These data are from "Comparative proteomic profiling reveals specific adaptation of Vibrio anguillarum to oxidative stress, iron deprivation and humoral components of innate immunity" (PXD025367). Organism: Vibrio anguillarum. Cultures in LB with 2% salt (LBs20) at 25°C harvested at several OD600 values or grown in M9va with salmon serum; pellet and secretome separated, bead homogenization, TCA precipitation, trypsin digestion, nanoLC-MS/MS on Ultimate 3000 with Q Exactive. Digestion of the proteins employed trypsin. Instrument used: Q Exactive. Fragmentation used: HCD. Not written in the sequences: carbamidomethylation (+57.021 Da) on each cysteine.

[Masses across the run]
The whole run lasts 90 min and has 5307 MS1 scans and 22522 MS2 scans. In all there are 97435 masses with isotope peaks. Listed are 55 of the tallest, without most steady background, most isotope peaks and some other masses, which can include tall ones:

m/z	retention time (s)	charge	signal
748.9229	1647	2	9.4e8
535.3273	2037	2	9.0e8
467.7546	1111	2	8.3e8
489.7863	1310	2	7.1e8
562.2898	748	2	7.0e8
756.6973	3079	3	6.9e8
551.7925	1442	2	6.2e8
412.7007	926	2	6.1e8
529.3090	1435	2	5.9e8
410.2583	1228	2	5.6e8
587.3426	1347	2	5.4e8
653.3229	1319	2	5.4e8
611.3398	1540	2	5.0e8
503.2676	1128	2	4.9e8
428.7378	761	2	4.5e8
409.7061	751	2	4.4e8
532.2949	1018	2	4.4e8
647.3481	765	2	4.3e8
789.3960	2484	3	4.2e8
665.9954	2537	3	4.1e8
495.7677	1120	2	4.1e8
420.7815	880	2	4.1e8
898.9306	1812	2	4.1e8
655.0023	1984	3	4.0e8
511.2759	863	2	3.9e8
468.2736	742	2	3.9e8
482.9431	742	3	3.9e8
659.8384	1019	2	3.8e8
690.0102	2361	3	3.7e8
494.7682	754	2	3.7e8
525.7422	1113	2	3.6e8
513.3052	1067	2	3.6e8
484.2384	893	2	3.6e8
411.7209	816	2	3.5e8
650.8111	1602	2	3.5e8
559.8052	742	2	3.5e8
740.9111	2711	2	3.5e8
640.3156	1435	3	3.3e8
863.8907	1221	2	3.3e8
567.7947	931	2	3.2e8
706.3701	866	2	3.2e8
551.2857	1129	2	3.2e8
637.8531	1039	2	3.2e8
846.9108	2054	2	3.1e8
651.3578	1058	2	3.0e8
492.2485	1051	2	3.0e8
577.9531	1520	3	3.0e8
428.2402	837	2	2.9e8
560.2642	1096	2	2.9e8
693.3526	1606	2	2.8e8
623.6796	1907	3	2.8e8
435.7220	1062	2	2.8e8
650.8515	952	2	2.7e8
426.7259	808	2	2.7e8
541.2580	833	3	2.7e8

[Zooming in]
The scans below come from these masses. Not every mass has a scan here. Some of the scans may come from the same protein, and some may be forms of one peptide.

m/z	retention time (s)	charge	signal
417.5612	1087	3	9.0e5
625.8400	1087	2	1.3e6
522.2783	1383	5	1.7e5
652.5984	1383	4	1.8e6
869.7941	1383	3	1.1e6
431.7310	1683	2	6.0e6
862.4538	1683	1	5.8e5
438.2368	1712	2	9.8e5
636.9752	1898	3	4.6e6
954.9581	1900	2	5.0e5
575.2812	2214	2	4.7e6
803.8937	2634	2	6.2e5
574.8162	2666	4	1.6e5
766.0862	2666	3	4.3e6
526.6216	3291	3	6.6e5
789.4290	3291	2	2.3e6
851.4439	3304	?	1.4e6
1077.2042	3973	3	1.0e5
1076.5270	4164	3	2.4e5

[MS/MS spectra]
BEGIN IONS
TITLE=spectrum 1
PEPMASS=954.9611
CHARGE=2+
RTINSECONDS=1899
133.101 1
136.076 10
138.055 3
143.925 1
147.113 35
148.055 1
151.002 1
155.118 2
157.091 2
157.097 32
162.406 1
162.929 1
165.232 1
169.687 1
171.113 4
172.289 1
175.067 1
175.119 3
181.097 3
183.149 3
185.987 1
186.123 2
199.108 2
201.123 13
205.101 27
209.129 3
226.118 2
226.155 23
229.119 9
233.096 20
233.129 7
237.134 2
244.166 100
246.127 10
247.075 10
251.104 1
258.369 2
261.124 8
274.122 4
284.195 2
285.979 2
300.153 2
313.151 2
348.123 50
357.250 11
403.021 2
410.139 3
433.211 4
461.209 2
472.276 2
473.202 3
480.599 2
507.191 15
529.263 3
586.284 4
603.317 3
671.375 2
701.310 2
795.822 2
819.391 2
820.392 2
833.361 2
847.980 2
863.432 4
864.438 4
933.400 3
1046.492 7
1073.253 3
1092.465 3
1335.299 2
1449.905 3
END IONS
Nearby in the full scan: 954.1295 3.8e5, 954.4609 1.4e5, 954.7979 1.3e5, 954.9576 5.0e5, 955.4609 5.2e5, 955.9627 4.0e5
Best match: TMDIGGDKDLPYMDLPK
Assignment confidence: firm, 99%
Peak assignments:
147.113 y1
244.166 y2
357.250 y3
472.276 y4
603.317 y5
863.432 y7
233.096 b2
348.123 b3
461.209 b4
933.400 b9
1046.492 b10
226.155 y2-H2O
205.101 a2
433.211 a4
171.113 int IG
201.123 int DI-CO
229.119 int DI
233.129 int PY-CO
247.075 int MD
261.124 int PY
410.139 int YMD
507.191 int PYMD
136.076 Imm-Y
864.438 y7 iso1

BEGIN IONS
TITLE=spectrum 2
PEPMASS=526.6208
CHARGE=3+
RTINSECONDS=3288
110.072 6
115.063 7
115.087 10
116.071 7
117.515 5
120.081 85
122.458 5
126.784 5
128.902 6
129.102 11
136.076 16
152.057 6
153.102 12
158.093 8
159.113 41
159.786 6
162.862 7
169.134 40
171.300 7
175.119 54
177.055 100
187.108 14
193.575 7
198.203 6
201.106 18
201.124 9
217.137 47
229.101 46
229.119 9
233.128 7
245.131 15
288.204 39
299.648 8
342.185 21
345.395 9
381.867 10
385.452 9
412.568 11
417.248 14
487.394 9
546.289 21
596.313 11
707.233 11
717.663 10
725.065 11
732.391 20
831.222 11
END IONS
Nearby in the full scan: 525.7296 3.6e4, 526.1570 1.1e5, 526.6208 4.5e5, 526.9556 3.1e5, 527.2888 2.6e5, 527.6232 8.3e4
Best match: IMFPMIISVEEIR
Assignment confidence: firm, 99%
Peak assignments:
175.119 y1
288.204 y2
417.248 y3
546.289 y4
732.391 y6
245.131 b2
158.093 y1-NH3
217.137 a2
342.185 int PMI
120.081 Imm-F

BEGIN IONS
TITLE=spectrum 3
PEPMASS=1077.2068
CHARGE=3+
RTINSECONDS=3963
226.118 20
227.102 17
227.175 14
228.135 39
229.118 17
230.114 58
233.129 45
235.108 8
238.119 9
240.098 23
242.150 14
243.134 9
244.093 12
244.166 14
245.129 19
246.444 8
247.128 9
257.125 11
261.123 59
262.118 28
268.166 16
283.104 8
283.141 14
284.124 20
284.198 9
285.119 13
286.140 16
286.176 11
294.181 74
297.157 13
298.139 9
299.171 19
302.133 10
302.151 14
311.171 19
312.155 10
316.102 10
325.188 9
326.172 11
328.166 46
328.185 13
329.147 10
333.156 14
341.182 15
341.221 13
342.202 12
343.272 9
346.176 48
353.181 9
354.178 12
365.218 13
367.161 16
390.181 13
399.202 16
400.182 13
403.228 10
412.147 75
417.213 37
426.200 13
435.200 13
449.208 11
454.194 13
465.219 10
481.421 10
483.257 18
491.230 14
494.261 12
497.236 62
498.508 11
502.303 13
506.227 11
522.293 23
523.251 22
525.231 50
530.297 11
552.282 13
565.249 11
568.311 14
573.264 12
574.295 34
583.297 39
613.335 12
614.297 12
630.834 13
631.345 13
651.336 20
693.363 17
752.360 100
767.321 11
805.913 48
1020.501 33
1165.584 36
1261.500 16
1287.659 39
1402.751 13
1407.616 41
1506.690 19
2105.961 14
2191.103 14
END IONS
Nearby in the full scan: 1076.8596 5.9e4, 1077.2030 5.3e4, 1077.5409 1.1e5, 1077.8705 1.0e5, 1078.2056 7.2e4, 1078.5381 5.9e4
Best match: YPFTAITGVNTLFNALVNNEDFHELDFK
Assignment confidence: good, 90%
Peak assignments:
294.181 y2
522.293 y4
651.336 y5
326.172 y5++
1407.616 y11
1506.690 y12
261.123 b2
693.363 b6
1165.584 b11
390.181 b3-H2O
491.230 b4-H2O
233.129 a2

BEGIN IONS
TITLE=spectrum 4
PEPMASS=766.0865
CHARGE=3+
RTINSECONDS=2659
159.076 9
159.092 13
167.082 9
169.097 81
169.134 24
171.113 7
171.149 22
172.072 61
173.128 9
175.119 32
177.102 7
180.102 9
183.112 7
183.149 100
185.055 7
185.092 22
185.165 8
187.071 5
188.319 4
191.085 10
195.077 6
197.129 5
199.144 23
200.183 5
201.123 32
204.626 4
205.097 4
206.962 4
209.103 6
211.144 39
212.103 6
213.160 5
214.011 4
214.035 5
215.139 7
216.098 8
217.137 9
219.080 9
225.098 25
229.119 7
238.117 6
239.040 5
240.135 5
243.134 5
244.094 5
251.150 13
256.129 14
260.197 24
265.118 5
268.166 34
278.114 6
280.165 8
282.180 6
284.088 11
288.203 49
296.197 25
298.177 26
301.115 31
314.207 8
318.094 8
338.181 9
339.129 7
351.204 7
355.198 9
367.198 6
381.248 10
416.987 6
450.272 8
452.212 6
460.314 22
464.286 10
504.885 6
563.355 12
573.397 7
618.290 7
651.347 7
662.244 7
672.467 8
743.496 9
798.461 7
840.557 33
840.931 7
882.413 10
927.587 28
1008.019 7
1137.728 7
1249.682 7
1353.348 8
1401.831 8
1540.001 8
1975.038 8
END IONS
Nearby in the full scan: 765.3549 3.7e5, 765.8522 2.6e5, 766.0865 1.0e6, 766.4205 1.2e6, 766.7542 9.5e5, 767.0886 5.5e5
Best match: GNEMISHLYNPLSPAVLTVIK
Assignment confidence: firm, 99%
Peak assignments:
260.197 y2
460.314 y4
573.397 y5
672.467 y6
743.496 y7
840.557 y8
927.587 y9
1137.728 y11
172.072 b2
301.115 b3
882.413 b8
284.088 b3-NH3
238.117 int SPA-H2O
256.129 int SPA
268.166 int PAV
280.165 int PLS-H2O
296.197 int VLT-H2O
298.177 int PLS
314.207 int VLT
338.181 int ISH
355.198 int SPAV
381.248 int PAVL

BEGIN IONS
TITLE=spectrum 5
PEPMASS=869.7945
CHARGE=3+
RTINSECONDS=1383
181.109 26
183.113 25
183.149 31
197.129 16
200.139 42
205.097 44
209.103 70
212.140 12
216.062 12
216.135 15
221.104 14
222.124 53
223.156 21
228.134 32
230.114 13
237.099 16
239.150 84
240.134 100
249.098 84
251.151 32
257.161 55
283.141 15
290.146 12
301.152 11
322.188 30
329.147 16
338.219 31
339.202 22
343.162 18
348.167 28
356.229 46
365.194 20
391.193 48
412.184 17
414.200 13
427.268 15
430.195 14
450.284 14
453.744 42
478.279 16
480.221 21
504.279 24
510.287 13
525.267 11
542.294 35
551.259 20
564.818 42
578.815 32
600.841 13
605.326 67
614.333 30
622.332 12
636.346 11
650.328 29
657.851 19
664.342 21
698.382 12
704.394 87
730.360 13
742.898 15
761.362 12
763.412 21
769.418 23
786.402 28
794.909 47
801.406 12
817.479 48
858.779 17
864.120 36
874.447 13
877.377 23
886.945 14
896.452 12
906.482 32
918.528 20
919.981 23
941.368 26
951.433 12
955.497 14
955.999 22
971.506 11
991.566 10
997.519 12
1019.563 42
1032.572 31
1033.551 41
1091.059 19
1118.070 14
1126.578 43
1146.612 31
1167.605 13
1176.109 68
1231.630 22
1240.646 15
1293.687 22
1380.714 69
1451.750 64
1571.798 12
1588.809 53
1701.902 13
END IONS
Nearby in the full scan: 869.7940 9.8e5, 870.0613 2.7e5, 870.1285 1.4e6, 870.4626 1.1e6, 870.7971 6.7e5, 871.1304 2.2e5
Best match: KQVADGVAHIHASFNNTIVTITDR
Assignment confidence: firm, 99%
Peak assignments:
290.146 y2
391.193 y3
504.279 y4
605.326 y5
704.394 y6
817.479 y7
918.528 y8
1032.572 y9
1146.612 y10
1293.687 y11
1380.714 y12
1451.750 y13
1588.809 y14
794.909 y14++
1701.902 y15
919.981 y16++
955.497 y17++
1033.551 y19++
1091.059 y20++
1126.578 y21++
1176.109 y22++
257.161 b2
356.229 b3
427.268 b4
542.294 b5
698.382 b7
769.418 b8
906.482 b9
453.744 b9++
1019.563 b10
510.287 b10++
578.815 b11++
614.333 b12++
657.851 b13++
786.402 y14-NH3++
1118.070 y21-NH3++
1167.605 y22-NH3++
1231.630 y23-NH3++
239.150 b2-H2O
240.134 b2-NH3
338.219 b3-H2O
339.202 b3-NH3
525.267 b5-NH3
886.945 b17-H2O++
991.566 a10
864.120 precursor-NH3+++
181.109 int AH-CO
200.139 int QV-CO
209.103 int AH
223.156 int HI-CO
228.134 int QV
251.151 int HI
322.188 int AHI
343.162 int VADG
365.194 int GVAH
414.200 int QVAD
955.999 y17++ iso1

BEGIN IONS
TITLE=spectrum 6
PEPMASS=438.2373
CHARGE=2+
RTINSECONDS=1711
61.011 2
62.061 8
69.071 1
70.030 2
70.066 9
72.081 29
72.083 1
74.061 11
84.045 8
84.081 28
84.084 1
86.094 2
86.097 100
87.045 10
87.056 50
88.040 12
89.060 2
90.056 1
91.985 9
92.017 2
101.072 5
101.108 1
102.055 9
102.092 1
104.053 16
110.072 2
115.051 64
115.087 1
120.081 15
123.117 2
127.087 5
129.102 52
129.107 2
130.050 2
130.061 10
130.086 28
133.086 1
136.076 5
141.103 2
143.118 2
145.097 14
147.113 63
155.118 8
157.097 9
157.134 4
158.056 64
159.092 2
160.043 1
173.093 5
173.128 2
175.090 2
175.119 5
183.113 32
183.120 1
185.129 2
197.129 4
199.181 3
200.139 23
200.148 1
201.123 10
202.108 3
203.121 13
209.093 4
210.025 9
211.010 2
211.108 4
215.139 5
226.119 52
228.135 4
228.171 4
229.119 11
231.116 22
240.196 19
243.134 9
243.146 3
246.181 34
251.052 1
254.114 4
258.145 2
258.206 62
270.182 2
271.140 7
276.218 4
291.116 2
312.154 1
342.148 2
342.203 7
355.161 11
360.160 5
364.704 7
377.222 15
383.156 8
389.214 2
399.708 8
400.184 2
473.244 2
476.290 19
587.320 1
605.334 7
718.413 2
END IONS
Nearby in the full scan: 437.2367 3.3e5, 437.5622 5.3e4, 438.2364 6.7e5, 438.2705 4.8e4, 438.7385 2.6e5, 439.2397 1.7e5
Best match: [Carbamyl]-NLEVMVK
Assignment confidence: good, 85%
Alternatives: none of these [speculative, 15%]
Peak assignments:
147.113 y1
246.181 y2
377.222 y3
476.290 y4
605.334 y5
718.413 y6
158.056 b1
271.140 b2
400.184 b3
129.102 y1-H2O
130.086 y1-NH3
228.171 y2-H2O
587.320 y5-H2O
254.114 b2-NH3
383.156 b3-NH3
130.061 a1
243.146 a2
342.148 int EVM-H2O
342.203 int LEV
360.160 int EVM
473.244 int LEVM
72.081 Imm-V
84.045 Imm-E-H2O
84.081 Imm-K-NH3
86.097 Imm-L/I
87.056 Imm-N
101.108 Imm-K
102.055 Imm-E
104.053 Imm-M

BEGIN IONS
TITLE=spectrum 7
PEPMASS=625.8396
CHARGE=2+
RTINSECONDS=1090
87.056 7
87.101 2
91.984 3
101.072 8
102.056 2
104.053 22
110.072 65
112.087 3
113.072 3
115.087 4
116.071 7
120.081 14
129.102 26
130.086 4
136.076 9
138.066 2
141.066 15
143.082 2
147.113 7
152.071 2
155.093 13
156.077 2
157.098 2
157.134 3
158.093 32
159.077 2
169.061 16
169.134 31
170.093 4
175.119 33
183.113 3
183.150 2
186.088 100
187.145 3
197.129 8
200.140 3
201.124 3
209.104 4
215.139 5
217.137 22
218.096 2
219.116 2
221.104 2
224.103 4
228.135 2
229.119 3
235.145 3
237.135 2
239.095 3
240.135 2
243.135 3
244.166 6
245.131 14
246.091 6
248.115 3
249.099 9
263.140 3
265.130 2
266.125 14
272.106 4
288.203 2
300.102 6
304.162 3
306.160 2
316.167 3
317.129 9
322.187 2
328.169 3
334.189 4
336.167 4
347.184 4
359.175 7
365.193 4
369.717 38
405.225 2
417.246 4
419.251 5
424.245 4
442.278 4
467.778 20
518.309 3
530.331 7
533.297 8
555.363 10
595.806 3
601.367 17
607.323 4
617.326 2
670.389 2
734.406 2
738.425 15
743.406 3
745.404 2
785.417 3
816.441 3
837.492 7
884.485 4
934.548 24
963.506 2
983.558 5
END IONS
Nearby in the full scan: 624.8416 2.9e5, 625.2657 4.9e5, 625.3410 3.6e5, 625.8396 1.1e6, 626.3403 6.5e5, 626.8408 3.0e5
Best match: ANMPVHALLER
Assignment confidence: firm, 99%
Peak assignments:
175.119 y1
304.162 y2
417.246 y3
530.331 y4
601.367 y5
738.425 y6
369.717 y6++
837.492 y7
419.251 y7++
934.548 y8
467.778 y8++
533.297 y9++
186.088 b2
317.129 b3
169.061 b2-NH3
300.102 b3-NH3
158.093 a2
617.326 precursor-NH3++
169.134 int PV-CO
197.129 int PV
209.104 int HA
215.139 int LE-CO
218.096 int NM-CO
237.135 int VH
243.135 int LE
246.091 int NM
322.187 int HAL
328.169 int MPV
334.189 int PVH
405.225 int PVHA
518.309 int PVHAL
87.056 Imm-N
102.056 Imm-E
104.053 Imm-M
110.072 Imm-H
112.087 Imm-R-NH3

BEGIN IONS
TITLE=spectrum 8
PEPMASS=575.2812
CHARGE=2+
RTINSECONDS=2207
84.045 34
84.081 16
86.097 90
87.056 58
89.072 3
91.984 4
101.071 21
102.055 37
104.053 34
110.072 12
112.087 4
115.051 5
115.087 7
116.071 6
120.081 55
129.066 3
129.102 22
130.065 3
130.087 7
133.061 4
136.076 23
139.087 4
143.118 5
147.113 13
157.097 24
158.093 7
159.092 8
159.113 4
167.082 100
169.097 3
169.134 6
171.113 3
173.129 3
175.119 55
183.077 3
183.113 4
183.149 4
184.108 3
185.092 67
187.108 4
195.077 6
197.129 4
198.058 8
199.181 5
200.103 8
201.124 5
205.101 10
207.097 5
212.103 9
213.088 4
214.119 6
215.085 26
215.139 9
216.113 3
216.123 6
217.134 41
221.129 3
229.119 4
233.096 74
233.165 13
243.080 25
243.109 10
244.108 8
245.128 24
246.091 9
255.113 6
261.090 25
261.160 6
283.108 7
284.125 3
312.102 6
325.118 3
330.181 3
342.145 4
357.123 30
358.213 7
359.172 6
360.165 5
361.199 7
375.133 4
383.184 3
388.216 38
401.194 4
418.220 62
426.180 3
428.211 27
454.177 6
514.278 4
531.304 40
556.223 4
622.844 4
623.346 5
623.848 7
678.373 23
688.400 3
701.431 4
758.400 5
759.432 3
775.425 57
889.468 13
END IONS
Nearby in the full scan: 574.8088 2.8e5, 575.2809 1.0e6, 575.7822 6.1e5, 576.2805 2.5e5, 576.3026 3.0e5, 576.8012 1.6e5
Best match: EMNPFLGWR
Assignment confidence: firm, 99%
Peak assignments:
175.119 y1
361.199 y2
418.220 y3
531.304 y4
678.373 y5
775.425 y6
388.216 y6++
889.468 y7
261.090 b2
375.133 b3
158.093 y1-NH3
401.194 y3-NH3
514.278 y4-NH3
758.400 y6-NH3
243.080 b2-H2O
357.123 b3-H2O
454.177 b4-H2O
102.055 a1
233.096 a2
143.118 int LG-CO
171.113 int LG
184.108 int NP-CO
212.103 int NP
216.113 int GW-CO
217.134 int PF-CO
233.165 int FL-CO
244.108 int GW
245.128 int PF
246.091 int MN
261.160 int FL
358.213 int PFL
359.172 int NPF
84.045 Imm-E-H2O
86.097 Imm-L/I
87.056 Imm-N
104.053 Imm-M
112.087 Imm-R-NH3
120.081 Imm-F
159.092 Imm-W

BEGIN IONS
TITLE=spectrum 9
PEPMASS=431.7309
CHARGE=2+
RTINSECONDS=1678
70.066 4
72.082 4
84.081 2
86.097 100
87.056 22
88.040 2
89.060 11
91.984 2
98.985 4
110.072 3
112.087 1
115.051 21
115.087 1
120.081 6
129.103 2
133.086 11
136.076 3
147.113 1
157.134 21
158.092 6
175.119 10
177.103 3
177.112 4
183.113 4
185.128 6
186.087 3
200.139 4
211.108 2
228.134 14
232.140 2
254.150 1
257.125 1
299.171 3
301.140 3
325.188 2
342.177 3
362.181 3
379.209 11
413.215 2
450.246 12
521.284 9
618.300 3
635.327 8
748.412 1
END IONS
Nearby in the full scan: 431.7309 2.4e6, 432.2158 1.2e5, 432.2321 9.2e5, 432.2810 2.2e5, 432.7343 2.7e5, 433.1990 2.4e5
Best match: [Carbamyl]-ALNAAGFR
Assignment confidence: good, 85%
Alternatives: none of these [speculative, 15%]
Peak assignments:
175.119 y1
379.209 y3
450.246 y4
521.284 y5
635.327 y6
748.412 y7
115.051 b1
228.134 b2
342.177 b3
413.215 b4
158.092 y1-NH3
362.181 y3-NH3
618.300 y6-NH3
87.056 a1
200.139 a2
186.087 int NA
257.125 int NAA
299.171 int LNA
86.097 Imm-L/I
112.087 Imm-R-NH3
120.081 Imm-F

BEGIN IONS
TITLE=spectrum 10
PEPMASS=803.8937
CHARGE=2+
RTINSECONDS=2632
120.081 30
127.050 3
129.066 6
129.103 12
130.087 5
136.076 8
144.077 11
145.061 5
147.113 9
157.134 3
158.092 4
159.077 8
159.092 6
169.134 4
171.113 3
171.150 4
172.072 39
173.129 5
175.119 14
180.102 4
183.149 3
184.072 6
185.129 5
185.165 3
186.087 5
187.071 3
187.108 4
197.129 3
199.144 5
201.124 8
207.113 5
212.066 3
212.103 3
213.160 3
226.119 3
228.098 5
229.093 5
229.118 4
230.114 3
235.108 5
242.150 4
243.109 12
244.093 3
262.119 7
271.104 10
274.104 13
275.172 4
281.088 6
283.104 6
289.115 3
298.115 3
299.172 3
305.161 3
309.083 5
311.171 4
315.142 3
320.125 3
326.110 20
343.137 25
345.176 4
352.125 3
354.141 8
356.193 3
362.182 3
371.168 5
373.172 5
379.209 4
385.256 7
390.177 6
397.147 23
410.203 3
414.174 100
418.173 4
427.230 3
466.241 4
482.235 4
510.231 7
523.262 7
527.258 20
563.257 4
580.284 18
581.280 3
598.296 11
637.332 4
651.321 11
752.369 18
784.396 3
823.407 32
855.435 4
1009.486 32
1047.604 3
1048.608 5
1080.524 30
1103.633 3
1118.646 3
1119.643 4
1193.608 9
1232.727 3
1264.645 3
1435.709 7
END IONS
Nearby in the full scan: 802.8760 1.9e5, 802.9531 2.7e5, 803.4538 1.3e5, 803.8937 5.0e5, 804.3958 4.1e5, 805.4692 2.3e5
Best match: [Carbamyl]-QGNALAWATAGGSGFR
Assignment confidence: good, 90%
Peak assignments:
175.119 y1
379.209 y3
466.241 y4
523.262 y5
580.284 y6
651.321 y7
752.369 y8
823.407 y9
1009.486 y10
1080.524 y11
1193.608 y12
1264.645 y13
1435.709 y15
172.072 b1
229.093 b2
343.137 b3
414.174 b4
527.258 b5
598.296 b6
158.092 y1-NH3
305.161 y2-NH3
362.182 y3-NH3
563.257 y6-NH3
212.066 b2-NH3
326.110 b3-NH3
397.147 b4-NH3
510.231 b5-NH3
144.077 a1
315.142 a3
127.050 int GS-H2O
129.066 int AG
145.061 int GS
157.134 int AL-CO
185.129 int AL
186.087 int NA
212.103 int TAG-H2O
230.114 int TAG
243.109 int GNA
299.172 int NAL
356.193 int GNAL
120.081 Imm-F
159.092 Imm-W

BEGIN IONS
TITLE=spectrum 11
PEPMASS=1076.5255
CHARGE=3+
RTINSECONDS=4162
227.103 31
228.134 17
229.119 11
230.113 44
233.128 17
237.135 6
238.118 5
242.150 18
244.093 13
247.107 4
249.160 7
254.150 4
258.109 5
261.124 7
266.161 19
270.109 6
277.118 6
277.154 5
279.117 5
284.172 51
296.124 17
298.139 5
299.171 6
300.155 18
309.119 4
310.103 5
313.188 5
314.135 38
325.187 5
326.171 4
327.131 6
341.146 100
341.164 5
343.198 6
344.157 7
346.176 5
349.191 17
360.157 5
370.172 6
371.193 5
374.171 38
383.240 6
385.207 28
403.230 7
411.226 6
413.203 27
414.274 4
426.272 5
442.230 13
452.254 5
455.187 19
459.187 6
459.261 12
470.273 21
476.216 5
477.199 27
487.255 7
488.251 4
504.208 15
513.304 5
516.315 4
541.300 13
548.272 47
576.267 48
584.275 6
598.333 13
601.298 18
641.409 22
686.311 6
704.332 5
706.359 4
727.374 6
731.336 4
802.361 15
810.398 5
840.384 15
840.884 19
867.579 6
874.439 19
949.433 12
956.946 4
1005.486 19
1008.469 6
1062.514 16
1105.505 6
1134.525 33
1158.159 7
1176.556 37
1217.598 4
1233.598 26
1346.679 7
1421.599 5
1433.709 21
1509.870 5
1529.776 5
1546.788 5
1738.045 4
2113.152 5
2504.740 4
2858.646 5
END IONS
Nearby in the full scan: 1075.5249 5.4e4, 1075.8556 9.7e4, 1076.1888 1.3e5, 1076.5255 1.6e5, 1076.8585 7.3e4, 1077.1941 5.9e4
Best match: YPTDVPEFINPDQYLSLVEMFEQSVHK via the M+2 peak
Assignment confidence: firm, 98%
Peak assignments:
284.172 y2
383.240 y3
470.273 y4
598.333 y5
727.374 y6
874.439 y7
1005.486 y8
1134.525 y9
1233.598 y10
1346.679 y11
1433.709 y12
1546.788 y13
261.124 b2
477.199 b4
576.267 b5
802.361 b7
949.433 b8
1062.514 b9
1176.556 b10
266.161 y2-H2O
1529.776 y13-NH3
344.157 b3-H2O
459.187 b4-H2O
233.128 a2
548.272 a5
296.124 int PTD-H2O
314.135 int PTD
325.187 int INP
326.171 int VPE
327.131 int NPD
341.146 int PDQ
360.157 int VEM
374.171 int PEF
413.203 int PTDV
455.187 int NPDQ
487.255 int PEFI
504.208 int PDQY
601.298 int PEFIN

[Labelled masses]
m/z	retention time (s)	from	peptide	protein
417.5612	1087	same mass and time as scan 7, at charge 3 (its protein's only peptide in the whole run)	ANMPVHALLER	trpA (rests on one peptide)
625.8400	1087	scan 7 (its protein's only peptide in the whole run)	ANMPVHALLER	trpA (rests on one peptide)
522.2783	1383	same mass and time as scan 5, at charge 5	KQVADGVAHIHASFNNTIVTITDR	rpsK
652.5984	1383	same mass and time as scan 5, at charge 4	KQVADGVAHIHASFNNTIVTITDR	rpsK
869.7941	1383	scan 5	KQVADGVAHIHASFNNTIVTITDR	rpsK
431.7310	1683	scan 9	[Carbamyl]-ALNAAGFR	rpsK
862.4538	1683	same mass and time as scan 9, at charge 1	[Carbamyl]-ALNAAGFR	rpsK
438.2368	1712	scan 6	[Carbamyl]-NLEVMVK	rpsK
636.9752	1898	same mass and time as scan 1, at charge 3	TMDIGGDKDLPYMDLPK	ptsI
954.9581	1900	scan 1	TMDIGGDKDLPYMDLPK	ptsI
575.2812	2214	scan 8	EMNPFLGWR	ptsI
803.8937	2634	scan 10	[Carbamyl]-QGNALAWATAGGSGFR	rpsK
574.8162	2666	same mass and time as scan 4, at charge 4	GNEMISHLYNPLSPAVLTVIK	ptsI
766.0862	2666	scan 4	GNEMISHLYNPLSPAVLTVIK	ptsI
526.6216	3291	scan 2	IMFPMIISVEEIR	ptsI
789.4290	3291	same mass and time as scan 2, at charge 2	IMFPMIISVEEIR	ptsI
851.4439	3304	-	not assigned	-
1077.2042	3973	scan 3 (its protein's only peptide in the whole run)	YPFTAITGVNTLFNALVNNEDFHELDFK	fadD (rests on one peptide)
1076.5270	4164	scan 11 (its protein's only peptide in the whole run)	YPTDVPEFINPDQYLSLVEMFEQSVHK via the M+2 peak	fadD (rests on one peptide)

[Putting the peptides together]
- Scans 1, 2, 4 and 8: 4 peptides of Phosphoenolpyruvate-protein phosphotransferase (ptsI, A0A1Q1K482). These scans cover residues 333-358, 388-400 and 466-486 of its 574 residues.
- Scans 3 and 11: 2 peptides of Long-chain-fatty-acid--CoA ligase (fadD, A0A1Q1KNF9). These scans cover residues 9-35 and 298-325 of its 564 residues.
- Scans 5, 6, 9 and 10: 4 peptides of Small ribosomal subunit protein uS11 (rpsK, A0ABD4KNL1). These scans cover residues 14-53, 81-87 and 99-106 of its 129 residues.